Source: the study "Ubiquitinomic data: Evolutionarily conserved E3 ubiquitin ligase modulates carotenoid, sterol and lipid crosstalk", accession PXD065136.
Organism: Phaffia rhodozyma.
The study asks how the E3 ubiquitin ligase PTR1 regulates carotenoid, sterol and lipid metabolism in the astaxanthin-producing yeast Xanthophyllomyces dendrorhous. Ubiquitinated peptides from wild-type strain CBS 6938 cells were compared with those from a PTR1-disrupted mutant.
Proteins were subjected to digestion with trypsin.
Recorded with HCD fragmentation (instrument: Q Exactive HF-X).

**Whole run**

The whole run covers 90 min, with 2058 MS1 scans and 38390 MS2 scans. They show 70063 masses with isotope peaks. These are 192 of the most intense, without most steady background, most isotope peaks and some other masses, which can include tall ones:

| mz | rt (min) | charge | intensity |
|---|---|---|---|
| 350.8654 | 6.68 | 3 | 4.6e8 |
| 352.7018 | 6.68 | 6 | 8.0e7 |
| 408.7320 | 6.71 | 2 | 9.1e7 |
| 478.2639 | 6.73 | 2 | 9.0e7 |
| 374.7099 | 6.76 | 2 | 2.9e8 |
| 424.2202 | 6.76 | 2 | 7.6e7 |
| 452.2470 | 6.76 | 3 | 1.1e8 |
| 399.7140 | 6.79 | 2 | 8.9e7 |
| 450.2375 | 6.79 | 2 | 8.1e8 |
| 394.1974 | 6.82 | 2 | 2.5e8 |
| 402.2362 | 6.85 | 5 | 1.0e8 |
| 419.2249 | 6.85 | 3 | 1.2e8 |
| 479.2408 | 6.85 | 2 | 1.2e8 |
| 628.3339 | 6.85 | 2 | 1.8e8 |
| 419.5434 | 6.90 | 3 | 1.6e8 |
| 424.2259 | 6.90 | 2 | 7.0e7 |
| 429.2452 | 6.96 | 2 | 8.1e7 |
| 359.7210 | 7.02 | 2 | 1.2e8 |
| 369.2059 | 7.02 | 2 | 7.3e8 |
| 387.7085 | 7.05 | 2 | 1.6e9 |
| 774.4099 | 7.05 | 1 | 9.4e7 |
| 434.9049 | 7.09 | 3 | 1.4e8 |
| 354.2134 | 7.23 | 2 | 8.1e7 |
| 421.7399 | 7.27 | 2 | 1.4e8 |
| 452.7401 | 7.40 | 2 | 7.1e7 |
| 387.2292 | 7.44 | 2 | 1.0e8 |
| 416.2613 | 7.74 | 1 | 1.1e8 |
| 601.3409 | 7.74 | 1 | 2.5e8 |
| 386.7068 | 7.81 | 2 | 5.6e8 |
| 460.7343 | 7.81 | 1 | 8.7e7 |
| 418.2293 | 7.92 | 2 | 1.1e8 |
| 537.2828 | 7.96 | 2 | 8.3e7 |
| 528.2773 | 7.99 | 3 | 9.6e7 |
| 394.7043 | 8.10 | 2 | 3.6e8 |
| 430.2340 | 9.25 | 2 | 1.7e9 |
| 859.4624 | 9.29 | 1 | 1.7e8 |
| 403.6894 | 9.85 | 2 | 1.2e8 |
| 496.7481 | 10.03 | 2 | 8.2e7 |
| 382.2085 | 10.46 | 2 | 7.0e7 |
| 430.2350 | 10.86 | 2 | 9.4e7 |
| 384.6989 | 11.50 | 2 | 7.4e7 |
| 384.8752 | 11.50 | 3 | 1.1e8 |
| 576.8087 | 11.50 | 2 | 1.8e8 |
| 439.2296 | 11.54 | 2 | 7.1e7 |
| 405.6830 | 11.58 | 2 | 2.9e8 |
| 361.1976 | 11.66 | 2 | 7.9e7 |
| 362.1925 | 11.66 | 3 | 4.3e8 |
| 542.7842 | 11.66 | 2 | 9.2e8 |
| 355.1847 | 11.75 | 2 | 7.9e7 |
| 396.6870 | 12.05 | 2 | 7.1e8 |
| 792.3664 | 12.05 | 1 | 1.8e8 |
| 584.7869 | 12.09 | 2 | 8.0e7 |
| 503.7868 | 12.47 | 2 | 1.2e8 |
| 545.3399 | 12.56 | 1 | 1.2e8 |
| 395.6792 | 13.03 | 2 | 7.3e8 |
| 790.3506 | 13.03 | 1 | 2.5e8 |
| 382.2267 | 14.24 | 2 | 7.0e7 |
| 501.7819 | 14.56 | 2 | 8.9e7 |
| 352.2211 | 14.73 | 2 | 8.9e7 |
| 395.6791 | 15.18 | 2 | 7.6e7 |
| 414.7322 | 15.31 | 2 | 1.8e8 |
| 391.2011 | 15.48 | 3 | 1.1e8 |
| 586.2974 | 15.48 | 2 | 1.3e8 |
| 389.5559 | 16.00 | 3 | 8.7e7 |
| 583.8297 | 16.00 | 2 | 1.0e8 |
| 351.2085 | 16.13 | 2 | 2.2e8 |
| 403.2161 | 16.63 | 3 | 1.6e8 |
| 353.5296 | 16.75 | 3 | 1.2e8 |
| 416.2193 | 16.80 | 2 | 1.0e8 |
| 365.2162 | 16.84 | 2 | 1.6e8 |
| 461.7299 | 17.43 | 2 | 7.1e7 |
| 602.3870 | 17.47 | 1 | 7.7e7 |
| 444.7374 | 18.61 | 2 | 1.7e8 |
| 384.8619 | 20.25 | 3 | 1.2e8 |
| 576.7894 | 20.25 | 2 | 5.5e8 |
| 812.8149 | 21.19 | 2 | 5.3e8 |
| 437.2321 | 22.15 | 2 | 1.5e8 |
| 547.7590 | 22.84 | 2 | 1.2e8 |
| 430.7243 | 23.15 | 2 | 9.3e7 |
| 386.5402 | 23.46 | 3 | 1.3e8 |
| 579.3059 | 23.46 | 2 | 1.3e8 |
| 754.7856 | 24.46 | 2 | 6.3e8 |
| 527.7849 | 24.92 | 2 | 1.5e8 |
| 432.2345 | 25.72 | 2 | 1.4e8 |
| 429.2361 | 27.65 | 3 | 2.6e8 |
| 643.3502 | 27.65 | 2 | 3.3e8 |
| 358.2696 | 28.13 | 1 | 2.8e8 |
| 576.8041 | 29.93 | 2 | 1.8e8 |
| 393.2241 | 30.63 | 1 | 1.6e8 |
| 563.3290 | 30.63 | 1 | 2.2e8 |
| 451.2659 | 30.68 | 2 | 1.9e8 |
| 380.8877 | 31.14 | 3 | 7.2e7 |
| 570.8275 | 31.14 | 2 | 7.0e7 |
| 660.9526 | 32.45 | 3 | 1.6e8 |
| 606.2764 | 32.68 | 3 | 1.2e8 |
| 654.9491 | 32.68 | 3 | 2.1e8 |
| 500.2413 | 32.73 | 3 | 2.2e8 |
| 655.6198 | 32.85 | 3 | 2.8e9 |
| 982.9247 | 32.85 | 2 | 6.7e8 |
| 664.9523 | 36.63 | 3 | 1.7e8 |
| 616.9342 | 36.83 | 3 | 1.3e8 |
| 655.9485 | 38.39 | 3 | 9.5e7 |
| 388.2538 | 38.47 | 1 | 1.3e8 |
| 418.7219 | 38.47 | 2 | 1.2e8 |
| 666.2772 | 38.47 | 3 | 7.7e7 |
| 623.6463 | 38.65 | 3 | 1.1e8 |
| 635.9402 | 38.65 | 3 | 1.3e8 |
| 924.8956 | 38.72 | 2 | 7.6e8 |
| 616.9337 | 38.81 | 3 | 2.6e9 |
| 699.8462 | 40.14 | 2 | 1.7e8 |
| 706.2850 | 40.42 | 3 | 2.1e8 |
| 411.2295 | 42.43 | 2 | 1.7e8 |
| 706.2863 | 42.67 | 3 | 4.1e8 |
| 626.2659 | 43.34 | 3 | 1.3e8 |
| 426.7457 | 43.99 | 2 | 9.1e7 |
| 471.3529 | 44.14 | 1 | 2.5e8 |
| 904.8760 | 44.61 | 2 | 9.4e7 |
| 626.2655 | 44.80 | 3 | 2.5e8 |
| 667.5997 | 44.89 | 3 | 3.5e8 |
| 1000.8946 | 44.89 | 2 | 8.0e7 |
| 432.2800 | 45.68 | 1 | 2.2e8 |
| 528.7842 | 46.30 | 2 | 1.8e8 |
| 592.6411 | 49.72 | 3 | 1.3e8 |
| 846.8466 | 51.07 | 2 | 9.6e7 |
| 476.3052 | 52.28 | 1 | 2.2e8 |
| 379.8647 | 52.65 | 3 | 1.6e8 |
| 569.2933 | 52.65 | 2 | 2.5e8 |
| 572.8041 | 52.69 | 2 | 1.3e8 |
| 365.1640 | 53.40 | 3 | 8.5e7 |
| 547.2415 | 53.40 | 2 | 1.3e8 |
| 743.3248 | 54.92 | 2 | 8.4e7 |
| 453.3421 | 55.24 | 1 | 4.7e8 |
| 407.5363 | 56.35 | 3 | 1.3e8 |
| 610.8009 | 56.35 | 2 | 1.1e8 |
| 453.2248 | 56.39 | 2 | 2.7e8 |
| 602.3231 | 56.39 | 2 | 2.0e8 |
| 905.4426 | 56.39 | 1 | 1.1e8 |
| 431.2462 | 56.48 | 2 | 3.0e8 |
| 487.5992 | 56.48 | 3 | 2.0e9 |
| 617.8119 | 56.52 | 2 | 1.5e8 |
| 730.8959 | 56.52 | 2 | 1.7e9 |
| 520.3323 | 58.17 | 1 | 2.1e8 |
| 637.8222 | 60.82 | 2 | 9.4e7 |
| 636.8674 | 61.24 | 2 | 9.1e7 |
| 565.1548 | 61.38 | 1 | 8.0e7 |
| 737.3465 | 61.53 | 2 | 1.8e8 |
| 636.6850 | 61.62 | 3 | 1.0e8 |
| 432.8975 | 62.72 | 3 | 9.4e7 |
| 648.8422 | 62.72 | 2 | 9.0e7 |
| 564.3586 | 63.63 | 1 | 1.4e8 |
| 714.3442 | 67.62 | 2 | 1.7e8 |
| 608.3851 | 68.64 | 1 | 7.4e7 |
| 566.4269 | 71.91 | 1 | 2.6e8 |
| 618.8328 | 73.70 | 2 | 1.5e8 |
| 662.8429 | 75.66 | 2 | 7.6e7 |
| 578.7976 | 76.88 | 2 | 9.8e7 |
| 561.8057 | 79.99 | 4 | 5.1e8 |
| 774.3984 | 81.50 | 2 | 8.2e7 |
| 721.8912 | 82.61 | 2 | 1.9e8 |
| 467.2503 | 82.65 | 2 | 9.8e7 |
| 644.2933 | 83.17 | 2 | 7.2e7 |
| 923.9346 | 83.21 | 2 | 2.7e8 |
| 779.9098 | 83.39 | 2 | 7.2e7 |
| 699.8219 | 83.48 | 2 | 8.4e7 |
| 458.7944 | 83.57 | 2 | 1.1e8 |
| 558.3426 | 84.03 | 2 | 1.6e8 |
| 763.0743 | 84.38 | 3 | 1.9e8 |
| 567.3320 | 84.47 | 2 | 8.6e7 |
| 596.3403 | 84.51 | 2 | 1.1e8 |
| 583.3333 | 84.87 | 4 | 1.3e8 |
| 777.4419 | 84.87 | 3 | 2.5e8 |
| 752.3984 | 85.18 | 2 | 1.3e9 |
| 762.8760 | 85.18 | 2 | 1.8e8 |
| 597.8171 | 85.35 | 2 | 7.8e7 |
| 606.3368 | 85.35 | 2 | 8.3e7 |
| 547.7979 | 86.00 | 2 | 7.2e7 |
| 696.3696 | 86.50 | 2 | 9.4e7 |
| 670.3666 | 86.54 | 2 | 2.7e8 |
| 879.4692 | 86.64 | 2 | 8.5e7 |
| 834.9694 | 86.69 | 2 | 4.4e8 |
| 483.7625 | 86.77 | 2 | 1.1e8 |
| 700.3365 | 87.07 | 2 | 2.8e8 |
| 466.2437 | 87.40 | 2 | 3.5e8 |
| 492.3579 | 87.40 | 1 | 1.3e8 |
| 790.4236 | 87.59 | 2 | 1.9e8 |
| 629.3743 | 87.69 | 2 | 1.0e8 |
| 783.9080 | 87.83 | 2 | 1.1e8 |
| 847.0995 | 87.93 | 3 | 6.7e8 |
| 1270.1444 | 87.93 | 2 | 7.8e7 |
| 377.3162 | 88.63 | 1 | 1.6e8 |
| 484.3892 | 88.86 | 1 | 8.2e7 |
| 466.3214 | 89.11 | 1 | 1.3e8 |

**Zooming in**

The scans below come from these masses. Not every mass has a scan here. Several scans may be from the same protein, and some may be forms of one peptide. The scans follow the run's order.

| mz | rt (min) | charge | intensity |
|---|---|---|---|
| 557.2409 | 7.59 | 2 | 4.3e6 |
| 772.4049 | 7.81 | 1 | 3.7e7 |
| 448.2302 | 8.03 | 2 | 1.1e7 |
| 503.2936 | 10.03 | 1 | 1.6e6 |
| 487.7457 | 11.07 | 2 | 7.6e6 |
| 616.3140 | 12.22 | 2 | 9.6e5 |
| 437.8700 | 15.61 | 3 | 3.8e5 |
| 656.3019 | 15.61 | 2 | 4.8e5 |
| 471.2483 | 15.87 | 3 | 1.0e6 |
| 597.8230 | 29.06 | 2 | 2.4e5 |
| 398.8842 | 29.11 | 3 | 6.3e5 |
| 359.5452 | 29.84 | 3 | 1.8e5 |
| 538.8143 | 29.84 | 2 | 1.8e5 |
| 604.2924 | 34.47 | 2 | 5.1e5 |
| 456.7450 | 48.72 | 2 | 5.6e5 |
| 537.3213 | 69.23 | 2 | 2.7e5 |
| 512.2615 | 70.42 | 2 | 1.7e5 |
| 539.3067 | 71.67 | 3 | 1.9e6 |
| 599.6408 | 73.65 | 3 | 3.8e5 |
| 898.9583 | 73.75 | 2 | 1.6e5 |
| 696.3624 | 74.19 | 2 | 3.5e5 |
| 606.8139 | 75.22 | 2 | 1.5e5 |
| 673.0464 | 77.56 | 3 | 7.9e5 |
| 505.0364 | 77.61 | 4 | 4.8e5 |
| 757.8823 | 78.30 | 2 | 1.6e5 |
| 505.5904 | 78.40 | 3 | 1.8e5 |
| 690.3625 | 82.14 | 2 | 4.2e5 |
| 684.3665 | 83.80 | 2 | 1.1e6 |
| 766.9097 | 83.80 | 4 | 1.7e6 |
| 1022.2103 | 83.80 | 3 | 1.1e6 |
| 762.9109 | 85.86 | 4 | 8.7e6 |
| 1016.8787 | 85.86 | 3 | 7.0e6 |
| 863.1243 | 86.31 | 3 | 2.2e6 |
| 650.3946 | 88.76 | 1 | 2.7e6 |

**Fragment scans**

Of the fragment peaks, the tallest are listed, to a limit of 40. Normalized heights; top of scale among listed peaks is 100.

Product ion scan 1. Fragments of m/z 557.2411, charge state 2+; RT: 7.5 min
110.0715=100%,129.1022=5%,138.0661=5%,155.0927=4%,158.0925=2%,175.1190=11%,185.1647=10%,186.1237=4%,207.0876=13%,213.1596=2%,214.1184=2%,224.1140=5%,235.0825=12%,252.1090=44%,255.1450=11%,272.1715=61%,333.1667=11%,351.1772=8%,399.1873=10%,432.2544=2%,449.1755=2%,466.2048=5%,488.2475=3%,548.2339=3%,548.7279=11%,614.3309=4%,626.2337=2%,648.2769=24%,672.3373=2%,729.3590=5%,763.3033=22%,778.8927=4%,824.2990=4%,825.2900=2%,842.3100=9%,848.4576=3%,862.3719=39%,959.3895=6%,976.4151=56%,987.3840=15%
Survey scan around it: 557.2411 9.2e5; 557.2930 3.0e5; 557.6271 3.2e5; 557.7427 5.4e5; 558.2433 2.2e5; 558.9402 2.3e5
Fragment matches: 110.0715 [imm H], 158.0925 [y1-NH3], 175.1190 [y1], 186.1237 [int(NV-CO)], 214.1184 [int(NV)], 224.1140 [a2], 235.0825 [b2-NH3], 252.1090 [b2], 255.1450 [y2-NH3], 272.1715 [y2], 333.1667 [b3-H2O], 351.1772 [b3], 449.1755 [b4-NH3], 466.2048 [b4], 488.2475 [y4], 548.2339 [prec-H2O 2+], 548.7279 [prec-NH3 2+], 626.2337 [b5], 648.2769 [y5], 763.3033 [y6], 824.2990 [b7-H2O], 825.2900 [b7-NH3], 842.3100 [b7], 862.3719 [y7], 959.3895 [y8-NH3], 976.4151 [y8]
Proposed peptides:
  HNVDC(+57.02)SEPR (99%)

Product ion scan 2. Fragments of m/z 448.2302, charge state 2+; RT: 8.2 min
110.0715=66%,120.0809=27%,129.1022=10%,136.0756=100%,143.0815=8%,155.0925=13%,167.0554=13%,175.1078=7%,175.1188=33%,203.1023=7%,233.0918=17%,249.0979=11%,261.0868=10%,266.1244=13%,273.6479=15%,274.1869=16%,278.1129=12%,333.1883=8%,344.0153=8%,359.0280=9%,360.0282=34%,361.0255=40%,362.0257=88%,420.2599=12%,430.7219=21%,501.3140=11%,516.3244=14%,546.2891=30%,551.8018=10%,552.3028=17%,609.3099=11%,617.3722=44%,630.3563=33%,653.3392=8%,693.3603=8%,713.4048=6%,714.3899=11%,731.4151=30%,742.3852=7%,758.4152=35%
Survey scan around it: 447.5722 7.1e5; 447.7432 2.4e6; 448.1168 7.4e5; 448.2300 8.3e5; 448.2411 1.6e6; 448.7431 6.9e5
Fragment matches: 110.0715 [imm H], 120.0809 [imm F], 175.1078 [a2], 175.1188 [y1], 203.1023 [b2], 273.6479 [y4 2+], 546.2891 [y4], 693.3603 [y5]
Proposed peptides:
  TTFPHHR (30%)

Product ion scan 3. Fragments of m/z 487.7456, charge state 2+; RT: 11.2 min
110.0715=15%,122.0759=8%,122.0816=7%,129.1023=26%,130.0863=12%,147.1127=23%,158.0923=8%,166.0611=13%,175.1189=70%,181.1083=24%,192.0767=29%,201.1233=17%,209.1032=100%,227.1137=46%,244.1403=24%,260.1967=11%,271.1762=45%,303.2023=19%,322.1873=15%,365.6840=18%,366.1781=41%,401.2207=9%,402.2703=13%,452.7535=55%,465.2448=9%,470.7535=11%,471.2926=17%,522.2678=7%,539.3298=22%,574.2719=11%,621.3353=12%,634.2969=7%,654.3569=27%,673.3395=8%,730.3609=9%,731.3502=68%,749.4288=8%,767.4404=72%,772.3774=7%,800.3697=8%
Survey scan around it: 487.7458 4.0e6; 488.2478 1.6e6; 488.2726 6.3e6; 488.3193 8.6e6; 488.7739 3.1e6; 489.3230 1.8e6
Fragment matches: 158.0923 [y1-NH3], 175.1189 [y1], 227.1137 [b2-NH3], 244.1403 [b2], 366.1781 [y6 2+], 634.2969 [y5], 731.3502 [y6], 772.3774 [a7], 800.3697 [b7]
Proposed peptides:
  SRPGLC(+57.02)ER (90%)

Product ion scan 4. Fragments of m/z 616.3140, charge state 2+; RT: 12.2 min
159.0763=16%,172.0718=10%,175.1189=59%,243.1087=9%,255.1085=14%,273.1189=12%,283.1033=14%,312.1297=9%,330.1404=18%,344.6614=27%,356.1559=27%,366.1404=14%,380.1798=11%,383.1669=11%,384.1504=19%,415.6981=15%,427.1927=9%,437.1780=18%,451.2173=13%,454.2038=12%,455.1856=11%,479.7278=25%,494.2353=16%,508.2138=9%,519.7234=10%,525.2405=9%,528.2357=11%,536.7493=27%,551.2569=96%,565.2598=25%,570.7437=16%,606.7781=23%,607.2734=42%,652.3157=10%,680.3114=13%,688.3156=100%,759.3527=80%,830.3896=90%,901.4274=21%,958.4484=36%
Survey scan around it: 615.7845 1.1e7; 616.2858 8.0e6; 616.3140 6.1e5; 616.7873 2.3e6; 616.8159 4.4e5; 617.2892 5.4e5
Fragment matches: 175.1189 [y1]
Proposed peptides:
  AAAEK(+114.04)QAIC(+57.02)R (55%)
  SERGGPSTERR (10%)

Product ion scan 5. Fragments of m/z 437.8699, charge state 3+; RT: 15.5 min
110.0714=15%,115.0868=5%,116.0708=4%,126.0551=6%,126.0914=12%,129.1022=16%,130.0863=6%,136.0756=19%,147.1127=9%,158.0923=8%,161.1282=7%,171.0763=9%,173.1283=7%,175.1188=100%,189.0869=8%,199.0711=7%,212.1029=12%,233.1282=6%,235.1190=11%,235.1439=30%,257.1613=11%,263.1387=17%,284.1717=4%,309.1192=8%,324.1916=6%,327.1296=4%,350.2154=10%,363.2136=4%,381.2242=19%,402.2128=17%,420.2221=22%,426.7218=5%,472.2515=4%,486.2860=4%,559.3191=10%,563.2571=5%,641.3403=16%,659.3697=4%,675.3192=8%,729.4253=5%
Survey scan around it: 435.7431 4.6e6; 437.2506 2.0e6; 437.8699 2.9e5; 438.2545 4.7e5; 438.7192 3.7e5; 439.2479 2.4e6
Fragment matches: 110.0714 [imm H], 129.1022 [y1-H2O], 130.0863 [y1-NH3], 136.0756 [imm Y], 147.1127 [y1], 189.0869 [a2], 199.0711 [b2-H2O], 284.1717 [y2], 327.1296 [b3-H2O], 363.2136 [y3-H2O], 381.2242 [y3], 426.7218 [y7 2+], 641.3403 [y5]
Proposed peptides:
  ESQDPNPYPHK (99%)

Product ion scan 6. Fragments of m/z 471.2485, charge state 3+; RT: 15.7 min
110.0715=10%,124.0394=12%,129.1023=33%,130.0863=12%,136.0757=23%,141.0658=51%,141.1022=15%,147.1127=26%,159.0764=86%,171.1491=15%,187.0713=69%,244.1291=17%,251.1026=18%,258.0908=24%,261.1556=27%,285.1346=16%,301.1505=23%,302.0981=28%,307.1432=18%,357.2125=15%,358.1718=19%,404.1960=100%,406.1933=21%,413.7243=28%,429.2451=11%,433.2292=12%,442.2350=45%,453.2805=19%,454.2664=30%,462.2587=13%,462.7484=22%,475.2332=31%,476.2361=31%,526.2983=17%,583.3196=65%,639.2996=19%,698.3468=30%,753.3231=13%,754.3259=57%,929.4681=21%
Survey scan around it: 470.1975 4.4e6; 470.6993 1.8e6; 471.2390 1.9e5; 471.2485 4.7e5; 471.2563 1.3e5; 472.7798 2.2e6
Fragment matches: 110.0715 [imm H], 129.1023 [y1-H2O], 130.0863 [y1-NH3], 147.1127 [y1], 171.1491 [a2], 476.2361 [b9 2+], 929.4681 [y9]
Proposed peptides:
  VVFHPEGQGEGKK (90%)
Probable second peptide in the scan: GEDYAPC(+57.02)K (2+, m/z 470.20): 187.0713 [b2], 302.0981 [b3], 307.1432 [y2], 404.1960 [y3], 475.2332 [y4], 753.3231 [y6]

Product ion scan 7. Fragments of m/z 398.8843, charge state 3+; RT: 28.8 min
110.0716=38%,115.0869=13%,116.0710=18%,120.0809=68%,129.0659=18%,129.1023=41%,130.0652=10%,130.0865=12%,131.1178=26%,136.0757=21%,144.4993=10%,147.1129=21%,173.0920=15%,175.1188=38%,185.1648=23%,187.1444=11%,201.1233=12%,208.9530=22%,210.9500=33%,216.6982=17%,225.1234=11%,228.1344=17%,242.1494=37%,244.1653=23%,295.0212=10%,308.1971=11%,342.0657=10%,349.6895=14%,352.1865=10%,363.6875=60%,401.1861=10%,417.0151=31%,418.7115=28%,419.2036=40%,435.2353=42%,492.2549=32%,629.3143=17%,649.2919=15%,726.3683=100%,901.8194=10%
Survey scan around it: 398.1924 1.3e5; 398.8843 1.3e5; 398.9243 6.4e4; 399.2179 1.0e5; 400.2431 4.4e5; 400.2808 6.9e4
Fragment matches: 110.0716 [imm H], 129.0659 [b2], 136.0757 [imm Y], 175.1188 [y1], 228.1344 [b3], 363.6875 [y6 2+], 419.2036 [y7-NH3 2+], 435.2353 [y3], 629.3143 [y5], 726.3683 [y6]
Proposed peptides:
  AGVLQPGHPYR (99%)

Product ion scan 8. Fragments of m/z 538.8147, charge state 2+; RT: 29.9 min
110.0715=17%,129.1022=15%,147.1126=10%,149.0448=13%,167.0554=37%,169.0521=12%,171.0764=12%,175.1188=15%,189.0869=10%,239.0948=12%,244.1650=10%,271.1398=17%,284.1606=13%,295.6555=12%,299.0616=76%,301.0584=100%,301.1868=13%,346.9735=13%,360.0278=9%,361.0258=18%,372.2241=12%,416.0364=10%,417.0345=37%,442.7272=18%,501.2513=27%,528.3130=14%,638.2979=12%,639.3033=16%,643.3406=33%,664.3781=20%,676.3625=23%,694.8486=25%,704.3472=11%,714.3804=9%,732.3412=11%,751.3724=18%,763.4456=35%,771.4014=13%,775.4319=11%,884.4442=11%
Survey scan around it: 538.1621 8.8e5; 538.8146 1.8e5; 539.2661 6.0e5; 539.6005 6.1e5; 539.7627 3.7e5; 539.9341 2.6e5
Fragment matches: 175.1188 [y1], 664.3781 [y5], 763.4456 [y6], 771.4014 [b6-H2O]
Proposed peptides:
  AK(+114.04)VVNYIR (90%)

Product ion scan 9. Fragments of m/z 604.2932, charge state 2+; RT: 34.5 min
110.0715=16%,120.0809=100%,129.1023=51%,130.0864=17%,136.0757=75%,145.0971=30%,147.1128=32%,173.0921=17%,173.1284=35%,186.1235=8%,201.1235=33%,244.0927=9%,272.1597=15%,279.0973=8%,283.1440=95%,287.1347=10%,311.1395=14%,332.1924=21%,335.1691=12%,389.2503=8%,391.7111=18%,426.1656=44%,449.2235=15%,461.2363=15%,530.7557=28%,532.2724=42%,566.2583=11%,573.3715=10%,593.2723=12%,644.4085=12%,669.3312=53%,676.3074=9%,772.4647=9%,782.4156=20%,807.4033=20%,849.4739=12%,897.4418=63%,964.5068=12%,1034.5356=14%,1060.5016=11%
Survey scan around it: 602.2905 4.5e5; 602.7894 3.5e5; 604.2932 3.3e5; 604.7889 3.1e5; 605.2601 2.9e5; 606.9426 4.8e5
Fragment matches: 110.0715 [imm H], 120.0809 [imm F], 129.1023 [y1-H2O], 130.0864 [y1-NH3], 136.0757 [imm Y], 147.1128 [y1], 279.0973 [int(YD)], 283.1440 [a2], 311.1395 [b2], 332.1924 [y3], 335.1691 [y6 2+], 391.7111 [y7 2+], 426.1656 [b3], 449.2235 [y8 2+], 461.2363 [y4], 530.7557 [y9 2+], 532.2724 [y5], 669.3312 [y6], 676.3074 [b5], 782.4156 [y7], 897.4418 [y8], 1060.5016 [y9]
Proposed peptides:
  FYDLHAEGQK (99%)
Probable second peptide in the scan: TAGGITINATC(+57.02)K (2+, m/z 603.81): 173.0921 [b2], 287.1347 [b4], 593.2723 [y5], 807.4033 [y7], 1034.5356 [y10]

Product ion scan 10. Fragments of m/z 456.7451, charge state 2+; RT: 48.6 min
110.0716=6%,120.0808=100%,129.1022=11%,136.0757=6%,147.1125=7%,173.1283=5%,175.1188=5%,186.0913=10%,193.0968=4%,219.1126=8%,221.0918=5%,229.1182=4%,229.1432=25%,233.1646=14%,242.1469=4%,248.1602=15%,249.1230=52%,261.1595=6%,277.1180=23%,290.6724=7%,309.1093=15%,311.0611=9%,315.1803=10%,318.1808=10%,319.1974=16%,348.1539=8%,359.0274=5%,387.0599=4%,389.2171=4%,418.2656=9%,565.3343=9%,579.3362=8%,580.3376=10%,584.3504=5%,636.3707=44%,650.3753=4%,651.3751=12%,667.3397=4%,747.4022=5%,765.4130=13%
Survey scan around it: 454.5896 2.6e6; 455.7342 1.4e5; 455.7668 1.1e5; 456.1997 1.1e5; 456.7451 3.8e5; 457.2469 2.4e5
Fragment matches: 120.0808 [imm F], 129.1022 [y1-H2O], 147.1125 [y1], 219.1126 [int(AF)], 248.1602 [y2], 249.1230 [a2], 277.1180 [b2], 318.1808 [int(AFV)], 319.1974 [y3], 348.1539 [b3], 389.2171 [int(AFVA)], 418.2656 [y4], 565.3343 [y5], 636.3707 [y6], 747.4022 [y7-H2O], 765.4130 [y7]
Proposed peptides:
  FEAFVATK (99%)

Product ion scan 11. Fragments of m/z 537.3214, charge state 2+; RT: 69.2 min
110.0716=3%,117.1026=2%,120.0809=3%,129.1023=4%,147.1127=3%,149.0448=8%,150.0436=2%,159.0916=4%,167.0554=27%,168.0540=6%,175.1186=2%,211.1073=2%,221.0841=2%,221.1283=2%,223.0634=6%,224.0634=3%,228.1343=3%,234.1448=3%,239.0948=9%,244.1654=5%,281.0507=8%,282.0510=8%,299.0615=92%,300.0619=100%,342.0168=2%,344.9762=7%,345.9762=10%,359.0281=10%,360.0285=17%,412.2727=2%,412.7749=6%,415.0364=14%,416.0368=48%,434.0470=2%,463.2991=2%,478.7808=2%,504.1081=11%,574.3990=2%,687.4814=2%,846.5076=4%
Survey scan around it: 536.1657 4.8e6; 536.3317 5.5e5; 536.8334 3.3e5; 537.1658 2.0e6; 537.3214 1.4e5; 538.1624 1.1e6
Fragment matches: 129.1023 [y1-H2O], 147.1127 [y1], 211.1073 [b2-NH3], 228.1343 [b2], 244.1654 [y2], 846.5076 [y8]
Proposed peptides:
  VQGLGYVLPK (90%)

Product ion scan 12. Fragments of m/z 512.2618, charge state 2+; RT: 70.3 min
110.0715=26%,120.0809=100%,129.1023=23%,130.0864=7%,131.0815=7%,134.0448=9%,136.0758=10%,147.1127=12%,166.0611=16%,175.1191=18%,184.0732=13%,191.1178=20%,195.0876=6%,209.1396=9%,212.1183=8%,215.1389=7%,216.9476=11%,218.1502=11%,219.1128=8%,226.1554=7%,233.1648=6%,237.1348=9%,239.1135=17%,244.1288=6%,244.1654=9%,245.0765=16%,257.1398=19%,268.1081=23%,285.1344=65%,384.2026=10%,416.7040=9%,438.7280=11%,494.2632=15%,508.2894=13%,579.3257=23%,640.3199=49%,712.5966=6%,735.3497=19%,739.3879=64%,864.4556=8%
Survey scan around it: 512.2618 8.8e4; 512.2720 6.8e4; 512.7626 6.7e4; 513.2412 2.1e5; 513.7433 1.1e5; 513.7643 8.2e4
Fragment matches: 110.0715 [imm H], 120.0809 [imm F], 175.1191 [y1], 209.1396 [int(HV-CO)], 237.1348 [int(HV)], 257.1398 [a2], 285.1344 [b2], 384.2026 [b3], 438.7280 [y7 2+], 640.3199 [y5], 739.3879 [y6]
Proposed peptides:
  FHVGFNFR (95%)

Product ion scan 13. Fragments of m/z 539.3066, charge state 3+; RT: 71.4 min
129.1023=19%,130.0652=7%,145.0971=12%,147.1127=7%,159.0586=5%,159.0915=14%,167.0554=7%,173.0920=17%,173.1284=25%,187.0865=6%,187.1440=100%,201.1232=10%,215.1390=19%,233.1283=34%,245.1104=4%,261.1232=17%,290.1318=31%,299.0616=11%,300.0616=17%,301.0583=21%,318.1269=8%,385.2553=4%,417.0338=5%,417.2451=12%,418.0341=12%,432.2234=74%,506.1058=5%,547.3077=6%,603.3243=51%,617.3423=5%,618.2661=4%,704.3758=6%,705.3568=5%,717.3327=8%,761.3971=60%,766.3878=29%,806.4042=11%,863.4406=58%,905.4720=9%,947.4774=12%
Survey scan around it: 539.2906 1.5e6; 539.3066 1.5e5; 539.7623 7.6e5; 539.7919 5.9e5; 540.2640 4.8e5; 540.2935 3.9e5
Fragment matches: 129.1023 [y1-H2O], 147.1127 [y1], 159.0915 [imm W], 173.1284 [a2], 201.1232 [b2], 245.1104 [y2-NH3], 547.3077 [y5]
Proposed peptides:
  TVLKPAVSSWTALDK (60%)
Probable second peptide in the scan: MWGSMTPLR (2+, m/z 539.76): 318.1269 [b2], 385.2553 [y3], 617.3423 [y5], 704.3758 [y6], 761.3971 [y7], 947.4774 [y8]

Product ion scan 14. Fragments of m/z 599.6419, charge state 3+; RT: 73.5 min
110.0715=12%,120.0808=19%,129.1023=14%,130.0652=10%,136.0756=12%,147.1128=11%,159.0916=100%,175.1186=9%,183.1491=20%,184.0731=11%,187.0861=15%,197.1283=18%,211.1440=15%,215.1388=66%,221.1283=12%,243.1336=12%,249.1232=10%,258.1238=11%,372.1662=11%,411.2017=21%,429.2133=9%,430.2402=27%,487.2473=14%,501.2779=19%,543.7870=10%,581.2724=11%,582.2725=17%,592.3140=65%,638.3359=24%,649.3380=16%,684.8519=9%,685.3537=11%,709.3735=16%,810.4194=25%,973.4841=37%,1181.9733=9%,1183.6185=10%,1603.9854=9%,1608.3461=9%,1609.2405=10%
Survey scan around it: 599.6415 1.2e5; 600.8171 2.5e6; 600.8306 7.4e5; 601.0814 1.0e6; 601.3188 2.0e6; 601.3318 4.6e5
Fragment matches: 110.0715 [imm H], 136.0756 [imm Y], 159.0916 [imm W], 175.1186 [y1], 183.1491 [int(PI-CO)], 211.1440 [int(PI)], 215.1388 [a2], 243.1336 [b2], 258.1238 [int(WA)], 372.1662 [int(WAN)], 411.2017 [b3-H2O], 429.2133 [b3], 430.2402 [y4], 487.2473 [y9 2+], 501.2779 [y5], 543.7870 [y10 2+], 592.3140 [y11 2+], 638.3359 [y6], 649.3380 [y12 2+], 684.8519 [y13 2+], 685.3537 [y13 2+ iso1], 709.3735 [y7], 810.4194 [y8], 973.4841 [y9], 1183.6185 [y11]
Proposed peptides:
  EIWANPIYTAHAPGTR (99%)

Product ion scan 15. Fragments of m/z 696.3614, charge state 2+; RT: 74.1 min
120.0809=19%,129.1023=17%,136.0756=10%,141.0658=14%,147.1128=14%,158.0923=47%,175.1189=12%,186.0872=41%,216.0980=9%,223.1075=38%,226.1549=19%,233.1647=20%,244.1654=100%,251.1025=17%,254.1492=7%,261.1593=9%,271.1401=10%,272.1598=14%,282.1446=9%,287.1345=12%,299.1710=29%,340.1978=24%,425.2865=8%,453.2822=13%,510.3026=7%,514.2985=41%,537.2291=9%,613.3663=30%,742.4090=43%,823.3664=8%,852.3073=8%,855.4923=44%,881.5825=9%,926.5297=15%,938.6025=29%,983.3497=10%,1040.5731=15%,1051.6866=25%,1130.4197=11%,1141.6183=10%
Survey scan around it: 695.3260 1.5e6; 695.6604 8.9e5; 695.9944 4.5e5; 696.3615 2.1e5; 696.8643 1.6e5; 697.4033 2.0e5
Fragment matches: 136.0756 [imm Y], 158.0923 [y1-NH3], 175.1189 [y1], 186.0872 [int(NA)], 216.0980 [int(TN)], 223.1075 [a2], 251.1025 [b2], 287.1345 [y2-NH3], 299.1710 [int(NAL)], 514.2985 [y4], 537.2291 [b5], 613.3663 [y5], 742.4090 [y6], 855.4923 [y7], 926.5297 [y8], 1040.5731 [y9], 1141.6183 [y10]
Proposed peptides:
  SYTNALEVPLER (99%)

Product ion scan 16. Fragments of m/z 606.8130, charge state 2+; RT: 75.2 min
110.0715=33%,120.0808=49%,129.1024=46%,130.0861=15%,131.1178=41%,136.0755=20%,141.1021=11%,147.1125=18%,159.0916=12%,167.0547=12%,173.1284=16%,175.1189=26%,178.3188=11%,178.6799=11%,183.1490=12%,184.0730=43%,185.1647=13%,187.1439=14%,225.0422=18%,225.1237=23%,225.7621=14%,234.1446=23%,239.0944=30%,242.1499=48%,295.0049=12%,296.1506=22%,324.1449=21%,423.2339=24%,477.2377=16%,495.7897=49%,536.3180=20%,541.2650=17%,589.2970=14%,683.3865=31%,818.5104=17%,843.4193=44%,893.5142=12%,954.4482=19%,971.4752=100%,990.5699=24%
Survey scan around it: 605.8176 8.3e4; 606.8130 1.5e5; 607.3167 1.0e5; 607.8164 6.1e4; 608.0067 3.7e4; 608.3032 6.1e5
Fragment matches: 120.0808 [imm F], 175.1189 [y1], 225.1237 [b2-NH3], 242.1499 [b2], 423.2339 [y3], 477.2377 [y7-H2O 2+], 536.3180 [y4], 541.2650 [y8-H2O 2+], 683.3865 [y5], 843.4193 [y6], 954.4482 [y7-NH3], 971.4752 [y7]
Proposed peptides:
  LQQC(+57.02)FLFTR (99%)

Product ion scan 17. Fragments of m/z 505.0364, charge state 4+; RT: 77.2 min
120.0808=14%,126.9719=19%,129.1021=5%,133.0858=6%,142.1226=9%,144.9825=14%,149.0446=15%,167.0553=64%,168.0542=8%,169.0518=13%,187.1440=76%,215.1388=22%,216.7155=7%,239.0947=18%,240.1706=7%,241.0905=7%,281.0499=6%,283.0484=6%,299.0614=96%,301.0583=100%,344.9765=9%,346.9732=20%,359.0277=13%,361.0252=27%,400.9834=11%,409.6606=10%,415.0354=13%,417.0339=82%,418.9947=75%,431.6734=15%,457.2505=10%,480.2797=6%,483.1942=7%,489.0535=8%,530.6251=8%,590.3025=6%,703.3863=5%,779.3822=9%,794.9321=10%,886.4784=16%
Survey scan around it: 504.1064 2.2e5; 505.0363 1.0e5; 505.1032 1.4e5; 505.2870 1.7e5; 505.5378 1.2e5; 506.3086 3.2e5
Fragment matches: 129.1021 [y1-H2O], 187.1440 [a2], 215.1388 [b2], 480.2797 [y4], 794.9321 [y14 2+], 886.4784 [y8]
Proposed peptides:
  TLLTPNLHQLPTAHYGLK (60%)

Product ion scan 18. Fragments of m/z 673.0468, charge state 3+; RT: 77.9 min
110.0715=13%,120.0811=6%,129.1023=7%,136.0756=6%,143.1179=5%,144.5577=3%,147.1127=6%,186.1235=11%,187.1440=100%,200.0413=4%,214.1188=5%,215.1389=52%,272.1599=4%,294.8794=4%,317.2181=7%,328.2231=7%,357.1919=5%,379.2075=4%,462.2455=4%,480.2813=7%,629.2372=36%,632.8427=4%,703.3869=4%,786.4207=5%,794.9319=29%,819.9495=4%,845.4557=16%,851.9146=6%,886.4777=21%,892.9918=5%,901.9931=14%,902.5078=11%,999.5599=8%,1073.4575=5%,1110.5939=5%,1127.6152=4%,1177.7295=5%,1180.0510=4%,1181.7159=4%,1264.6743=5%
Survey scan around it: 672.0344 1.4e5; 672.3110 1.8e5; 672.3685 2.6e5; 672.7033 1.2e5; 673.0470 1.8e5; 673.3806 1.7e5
Fragment matches: 110.0715 [imm H], 129.1023 [y1-H2O], 136.0756 [imm Y], 147.1127 [y1], 187.1440 [a2], 215.1389 [b2], 317.2181 [y3], 328.2231 [b3], 379.2075 [int(LHQ)], 462.2455 [int(PNLH)], 480.2813 [y4], 632.8427 [y11 2+], 703.3869 [int(PNLHQL)], 786.4207 [y14-NH3 2+], 794.9319 [y14 2+], 845.4557 [y15 2+], 886.4777 [y8], 892.9918 [y16-H2O 2+], 901.9931 [y16 2+], 999.5599 [y9], 1110.5939 [y10-NH3], 1127.6152 [y10], 1264.6743 [y11]
Proposed peptides:
  TLLTPNLHQLPTAHYGLK (99%)

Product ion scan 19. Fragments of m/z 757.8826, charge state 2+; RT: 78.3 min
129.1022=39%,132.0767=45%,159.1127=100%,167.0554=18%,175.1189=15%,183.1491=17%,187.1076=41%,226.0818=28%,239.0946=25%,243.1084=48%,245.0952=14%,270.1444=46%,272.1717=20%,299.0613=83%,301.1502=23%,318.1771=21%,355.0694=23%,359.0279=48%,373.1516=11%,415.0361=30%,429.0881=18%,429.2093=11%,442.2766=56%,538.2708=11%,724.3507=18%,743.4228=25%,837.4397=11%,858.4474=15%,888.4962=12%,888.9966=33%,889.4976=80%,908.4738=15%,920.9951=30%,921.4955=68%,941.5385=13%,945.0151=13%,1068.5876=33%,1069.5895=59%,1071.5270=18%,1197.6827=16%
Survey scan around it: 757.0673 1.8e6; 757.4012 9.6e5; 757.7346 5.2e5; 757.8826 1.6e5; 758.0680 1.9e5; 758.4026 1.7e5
Fragment matches: 175.1189 [y1], 272.1717 [y2], 538.2708 [y4], 724.3507 [y5], 837.4397 [y6], 908.4738 [y7], 1071.5270 [y8]
Proposed peptides:
  ALMQYAIWHEPR (90%)
Probable second peptide in the scan: SVNQPM(+15.99)QTGIKPIDAMVPIGR (3+, m/z 756.73): 187.1076 [b2], 301.1502 [b3], 429.2093 [b4], 442.2766 [y4], 743.4228 [y7], 858.4474 [y8], 1068.5876 [y10]

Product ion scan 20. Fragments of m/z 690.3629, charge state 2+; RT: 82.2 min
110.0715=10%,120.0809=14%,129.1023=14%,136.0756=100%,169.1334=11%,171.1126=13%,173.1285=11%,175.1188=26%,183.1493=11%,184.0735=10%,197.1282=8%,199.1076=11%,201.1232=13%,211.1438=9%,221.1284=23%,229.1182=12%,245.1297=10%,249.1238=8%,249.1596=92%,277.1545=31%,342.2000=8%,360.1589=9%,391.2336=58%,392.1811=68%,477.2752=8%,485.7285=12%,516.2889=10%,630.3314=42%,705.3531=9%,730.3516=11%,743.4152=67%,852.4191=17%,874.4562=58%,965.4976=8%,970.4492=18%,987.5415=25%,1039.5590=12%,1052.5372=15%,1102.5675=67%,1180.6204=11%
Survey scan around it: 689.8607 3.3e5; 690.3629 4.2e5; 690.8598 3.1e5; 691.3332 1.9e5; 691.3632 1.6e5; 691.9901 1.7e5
Fragment matches: 136.0756 [imm Y], 175.1188 [y1], 201.1232 [int(LD-CO)], 229.1182 [int(LD)], 245.1297 [int(LM)], 249.1596 [a2], 277.1545 [b2], 342.2000 [int(LDL)], 360.1589 [int(DLM)], 392.1811 [b3], 516.2889 [y4], 630.3314 [y5], 743.4152 [y6], 874.4562 [y7], 987.5415 [y8], 1102.5675 [y9]
Proposed peptides:
  YLDLMLNQNVR with an M+1 precursor (99%)

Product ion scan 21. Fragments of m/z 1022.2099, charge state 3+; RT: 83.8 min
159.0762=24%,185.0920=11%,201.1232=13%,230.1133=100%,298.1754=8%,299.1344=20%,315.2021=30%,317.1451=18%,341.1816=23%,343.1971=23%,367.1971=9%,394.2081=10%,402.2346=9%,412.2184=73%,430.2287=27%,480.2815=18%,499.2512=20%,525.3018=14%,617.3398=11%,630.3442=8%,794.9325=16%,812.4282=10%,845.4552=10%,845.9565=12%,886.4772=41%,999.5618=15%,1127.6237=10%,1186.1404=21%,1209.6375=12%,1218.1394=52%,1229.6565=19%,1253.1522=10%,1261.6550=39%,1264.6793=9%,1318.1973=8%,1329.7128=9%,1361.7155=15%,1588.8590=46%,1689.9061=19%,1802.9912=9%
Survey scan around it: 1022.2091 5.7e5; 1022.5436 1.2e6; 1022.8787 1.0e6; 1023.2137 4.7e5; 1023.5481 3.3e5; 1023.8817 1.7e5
Against scan 18, this peptide measures about 1047.49 Da heavier. Recurring here: scan 18's y4, y8, y9, y10, y11, y14 2+ and y15 2+.
Fragment matches: 159.0762 [b2], 185.0920 [int(SP)], 201.1232 [int(IS)], 230.1133 [b3], 298.1754 [int(ISP)], 315.2021 [a4], 343.1971 [b4], 402.2346 [a5], 412.2184 [b5-H2O], 430.2287 [b5], 480.2815 [y4], 525.3018 [b6-H2O], 617.3398 [y5], 630.3442 [b7], 794.9325 [y14 2+], 845.4552 [y15 2+], 845.9565 [y15 2+ iso1], 886.4772 [y8], 999.5618 [y9], 1127.6237 [y10], 1186.1404 [y22-CH4SO 2+], 1209.6375 [y22-NH3 2+], 1218.1394 [y22 2+], 1229.6565 [y23-CH4SO 2+], 1253.1522 [y23-NH3 2+], 1261.6550 [y23 2+], 1264.6793 [y11], 1318.1973 [y24 2+], 1329.7128 [y25-CH4SO 2+], 1361.7155 [y25 2+], 1588.8590 [y14], 1689.9061 [y15], 1802.9912 [y16]
Proposed peptides:
  TGAISISPSSM(+15.99)TLLTPNLHQLPTAHYGLK (99%)

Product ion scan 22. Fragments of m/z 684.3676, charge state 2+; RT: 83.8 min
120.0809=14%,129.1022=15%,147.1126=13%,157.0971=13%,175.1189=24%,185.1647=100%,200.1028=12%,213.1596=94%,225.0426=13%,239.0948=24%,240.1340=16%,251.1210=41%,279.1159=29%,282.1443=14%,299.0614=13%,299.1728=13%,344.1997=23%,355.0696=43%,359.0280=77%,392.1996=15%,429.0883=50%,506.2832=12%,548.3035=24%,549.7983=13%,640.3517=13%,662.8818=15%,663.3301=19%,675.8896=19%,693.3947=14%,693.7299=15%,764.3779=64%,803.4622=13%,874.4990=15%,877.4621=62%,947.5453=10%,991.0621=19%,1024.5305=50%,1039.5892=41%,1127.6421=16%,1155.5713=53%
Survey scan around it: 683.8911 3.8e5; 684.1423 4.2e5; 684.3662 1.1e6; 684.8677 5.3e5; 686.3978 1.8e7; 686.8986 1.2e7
Fragment matches: 120.0809 [imm F], 129.1022 [y1-H2O], 147.1126 [y1], 185.1647 [a2], 213.1596 [b2], 251.1210 [int(MF-CO)], 279.1159 [int(MF)], 344.1997 [b3], 392.1996 [int(MFL)], 548.3035 [y5], 663.3301 [y6], 764.3779 [y7], 877.4621 [y8], 1024.5305 [y9], 1155.5713 [y10]
Proposed peptides:
  LVMFLTDSSNIK (99%)

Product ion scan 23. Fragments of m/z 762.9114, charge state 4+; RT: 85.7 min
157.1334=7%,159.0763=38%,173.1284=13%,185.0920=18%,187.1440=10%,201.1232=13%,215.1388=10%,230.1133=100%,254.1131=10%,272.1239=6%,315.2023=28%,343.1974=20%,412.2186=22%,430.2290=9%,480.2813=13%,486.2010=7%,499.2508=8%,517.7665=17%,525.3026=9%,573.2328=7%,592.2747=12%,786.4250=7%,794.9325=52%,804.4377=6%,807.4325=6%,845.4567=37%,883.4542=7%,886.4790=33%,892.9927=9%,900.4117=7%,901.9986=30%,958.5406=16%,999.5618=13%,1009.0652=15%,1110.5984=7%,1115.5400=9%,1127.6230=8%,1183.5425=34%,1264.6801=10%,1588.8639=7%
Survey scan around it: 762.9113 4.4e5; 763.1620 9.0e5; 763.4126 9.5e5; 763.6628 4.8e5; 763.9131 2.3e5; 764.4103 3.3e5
Compared with scan 21, the neutral mass is about 15.99 Da lighter. Shared peaks include scan 21's y4, y8, y9, y10, y11, y14, y14 2+ and y15 2+.
Fragment matches: 159.0763 [b2], 173.1284 [int(IS-CO)], 185.0920 [int(SP)], 187.1440 [int(TL-CO)], 201.1232 [int(IS)], 215.1388 [int(TL)], 230.1133 [b3], 254.1131 [int(SPS-H2O)], 272.1239 [int(SPS)], 315.2023 [a4], 343.1974 [b4], 412.2186 [b5-H2O], 430.2290 [b5], 480.2813 [y4], 525.3026 [b6-H2O], 786.4250 [y14-NH3 2+], 794.9325 [y14 2+], 845.4567 [y15 2+], 883.4542 [b10-H2O], 886.4790 [y8], 892.9927 [y16-H2O 2+], 901.9986 [y16 2+], 958.5406 [y17 2+], 999.5618 [y9], 1009.0652 [y18 2+], 1110.5984 [y10-NH3], 1115.5400 [b12-H2O], 1127.6230 [y10], 1264.6801 [y11], 1588.8639 [y14]
Proposed peptides:
  TGAISISPSSMTLLTPNLHQLPTAHYGLK (99%)

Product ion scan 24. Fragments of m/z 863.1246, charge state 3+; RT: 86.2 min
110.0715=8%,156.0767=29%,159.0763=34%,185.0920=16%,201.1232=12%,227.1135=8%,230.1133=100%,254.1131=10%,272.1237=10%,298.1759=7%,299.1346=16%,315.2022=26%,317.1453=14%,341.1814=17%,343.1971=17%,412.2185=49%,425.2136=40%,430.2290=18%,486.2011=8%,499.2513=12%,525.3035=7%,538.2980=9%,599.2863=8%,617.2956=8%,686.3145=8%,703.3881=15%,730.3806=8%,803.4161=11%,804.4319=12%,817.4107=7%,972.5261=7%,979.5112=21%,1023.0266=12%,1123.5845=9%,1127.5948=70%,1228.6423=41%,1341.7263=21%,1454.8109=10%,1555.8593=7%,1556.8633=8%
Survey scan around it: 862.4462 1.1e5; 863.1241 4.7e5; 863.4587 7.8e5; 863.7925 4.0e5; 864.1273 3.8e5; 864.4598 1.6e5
Against scan 23, the neutral mass is about 461.26 Da lighter. The peaks in common include that scan's b2, b3, b4 and b5. Shifted by that mass: scan 23's y8 to 425.2136 (y4 here), y9 to 538.2980 (y5 here), y11 to 803.4161 (y7 here), y14 to 1127.5948 (y10 here).
Fragment matches: 110.0715 [imm H], 156.0767 [y1], 159.0763 [b2], 185.0920 [int(SP)], 201.1232 [int(IS)], 227.1135 [y2], 230.1133 [b3], 254.1131 [int(SPS-H2O)], 272.1237 [int(SPS)], 298.1759 [int(ISP)], 315.2022 [a4], 343.1971 [b4], 412.2185 [b5-H2O], 425.2136 [y4], 430.2290 [b5], 525.3035 [b6-H2O], 538.2980 [y5], 617.2956 [int(PSSMTL)], 703.3881 [int(PNLHQL)], 803.4161 [y7], 979.5112 [y18 2+], 1023.0266 [y19 2+], 1127.5948 [y10], 1228.6423 [y11], 1341.7263 [y12], 1454.8109 [y13], 1555.8593 [y14], 1556.8633 [y14 iso1]
Proposed peptides:
  TGAISISPSSMTLLTPNLHQLPTAH (99%)

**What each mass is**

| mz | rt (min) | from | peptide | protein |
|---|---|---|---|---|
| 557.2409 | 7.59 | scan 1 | HNVDC(+57.02)SEPR | Lysine--tRNA ligase (A0A0F7SKV8) |
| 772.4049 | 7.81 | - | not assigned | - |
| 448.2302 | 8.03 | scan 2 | TTFPHHR (only a guess) | Amine oxidase (A0A0F7SMR5), if the peptide is right |
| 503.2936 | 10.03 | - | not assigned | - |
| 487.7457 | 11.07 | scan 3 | SRPGLC(+57.02)ER | Lysine--tRNA ligase (A0A0F7SKV8) |
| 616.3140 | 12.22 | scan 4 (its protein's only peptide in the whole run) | AAAEK(+114.04)QAIC(+57.02)R (uncertain) | Late Golgi protein sorting complex, subunit Vps53 (A0A0F7SHE0), if the peptide is right (rests on one peptide) |
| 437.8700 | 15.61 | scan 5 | ESQDPNPYPHK | Lysine--tRNA ligase (A0A0F7SKV8) |
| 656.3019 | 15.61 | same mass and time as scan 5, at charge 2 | ESQDPNPYPHK | Lysine--tRNA ligase (A0A0F7SKV8) |
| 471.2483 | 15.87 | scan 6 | VVFHPEGQGEGKK | Lysine--tRNA ligase (A0A0F7SKV8) |
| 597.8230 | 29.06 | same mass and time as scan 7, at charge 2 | AGVLQPGHPYR | RP-S16, MRPS16, rpsP (A0A0F7SJX7) |
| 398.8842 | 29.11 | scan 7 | AGVLQPGHPYR | RP-S16, MRPS16, rpsP (A0A0F7SJX7) |
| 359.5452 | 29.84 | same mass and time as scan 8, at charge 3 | AK(+114.04)VVNYIR | Lysine--tRNA ligase (A0A0F7SKV8) |
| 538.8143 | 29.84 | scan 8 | AK(+114.04)VVNYIR | Lysine--tRNA ligase (A0A0F7SKV8) |
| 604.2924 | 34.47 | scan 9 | FYDLHAEGQK | Lysine--tRNA ligase (A0A0F7SKV8) |
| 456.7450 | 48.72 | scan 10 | FEAFVATK | Lysine--tRNA ligase (A0A0F7SKV8) |
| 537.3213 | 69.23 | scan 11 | VQGLGYVLPK | RP-S16, MRPS16, rpsP (A0A0F7SJX7) |
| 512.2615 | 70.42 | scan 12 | FHVGFNFR | Amine oxidase (A0A0F7SMR5) |
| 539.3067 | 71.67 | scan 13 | TVLKPAVSSWTALDK (uncertain) | Amine oxidase (A0A0F7SMR5), if the peptide is right |
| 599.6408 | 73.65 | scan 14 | EIWANPIYTAHAPGTR | Squalene synthase (A0A0F7SE98) |
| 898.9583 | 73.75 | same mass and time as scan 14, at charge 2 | EIWANPIYTAHAPGTR | Squalene synthase (A0A0F7SE98) |
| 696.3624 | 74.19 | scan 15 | SYTNALEVPLER | Amine oxidase (A0A0F7SMR5) |
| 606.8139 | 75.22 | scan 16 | LQQC(+57.02)FLFTR | Amine oxidase (A0A0F7SMR5) |
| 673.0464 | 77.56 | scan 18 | TLLTPNLHQLPTAHYGLK | Lysine--tRNA ligase (A0A0F7SKV8) |
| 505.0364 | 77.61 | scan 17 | TLLTPNLHQLPTAHYGLK (uncertain) | Lysine--tRNA ligase (A0A0F7SKV8), if the peptide is right |
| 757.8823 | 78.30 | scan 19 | ALMQYAIWHEPR | Squalene synthase (A0A0F7SE98) |
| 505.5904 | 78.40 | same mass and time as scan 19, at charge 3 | ALMQYAIWHEPR | Squalene synthase (A0A0F7SE98) |
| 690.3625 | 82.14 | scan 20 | YLDLMLNQNVR with an M+1 precursor | Lysine--tRNA ligase (A0A0F7SKV8) |
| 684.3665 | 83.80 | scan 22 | LVMFLTDSSNIK | Lysine--tRNA ligase (A0A0F7SKV8) |
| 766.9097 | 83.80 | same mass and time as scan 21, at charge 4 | TGAISISPSSM(+15.99)TLLTPNLHQLPTAHYGLK | Lysine--tRNA ligase (A0A0F7SKV8) |
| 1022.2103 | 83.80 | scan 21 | TGAISISPSSM(+15.99)TLLTPNLHQLPTAHYGLK | Lysine--tRNA ligase (A0A0F7SKV8) |
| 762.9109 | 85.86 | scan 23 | TGAISISPSSMTLLTPNLHQLPTAHYGLK | Lysine--tRNA ligase (A0A0F7SKV8) |
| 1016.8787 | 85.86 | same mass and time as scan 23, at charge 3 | TGAISISPSSMTLLTPNLHQLPTAHYGLK | Lysine--tRNA ligase (A0A0F7SKV8) |
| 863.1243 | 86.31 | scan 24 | TGAISISPSSMTLLTPNLHQLPTAH | Lysine--tRNA ligase (A0A0F7SKV8) |
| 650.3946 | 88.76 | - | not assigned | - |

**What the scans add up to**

- Scans 1, 3, 5, 6, 8, 9, 10, 18, 20, 21, 22, 23 and 24: 12 peptides of Lysine--tRNA ligase (A0A0F7SKV8, Phaffia rhodozyma). These scans cover residues 83-93, 141-150, 190-218, 228-238, 245-252, 369-381, 430-438, 478-493 and 554-565 of its 596 residues. Scan 17 may belong here too.
- Scans 7 and 11: 2 peptides of RP-S16, MRPS16, rpsP (A0A0F7SJX7, Phaffia rhodozyma). These scans cover residues 128-138 and 170-179 of its 223 residues.
- Scans 12, 15 and 16: 3 peptides of Amine oxidase (A0A0F7SMR5, Phaffia rhodozyma). These scans cover residues 41-52, 191-199 and 307-314 of its 730 residues. Scans 2 and 13 may belong here too.
- Scans 14 and 19: 2 peptides of Squalene synthase (A0A0F7SE98, Phaffia rhodozyma). These scans cover residues 19-30 and 253-268 of its 511 residues.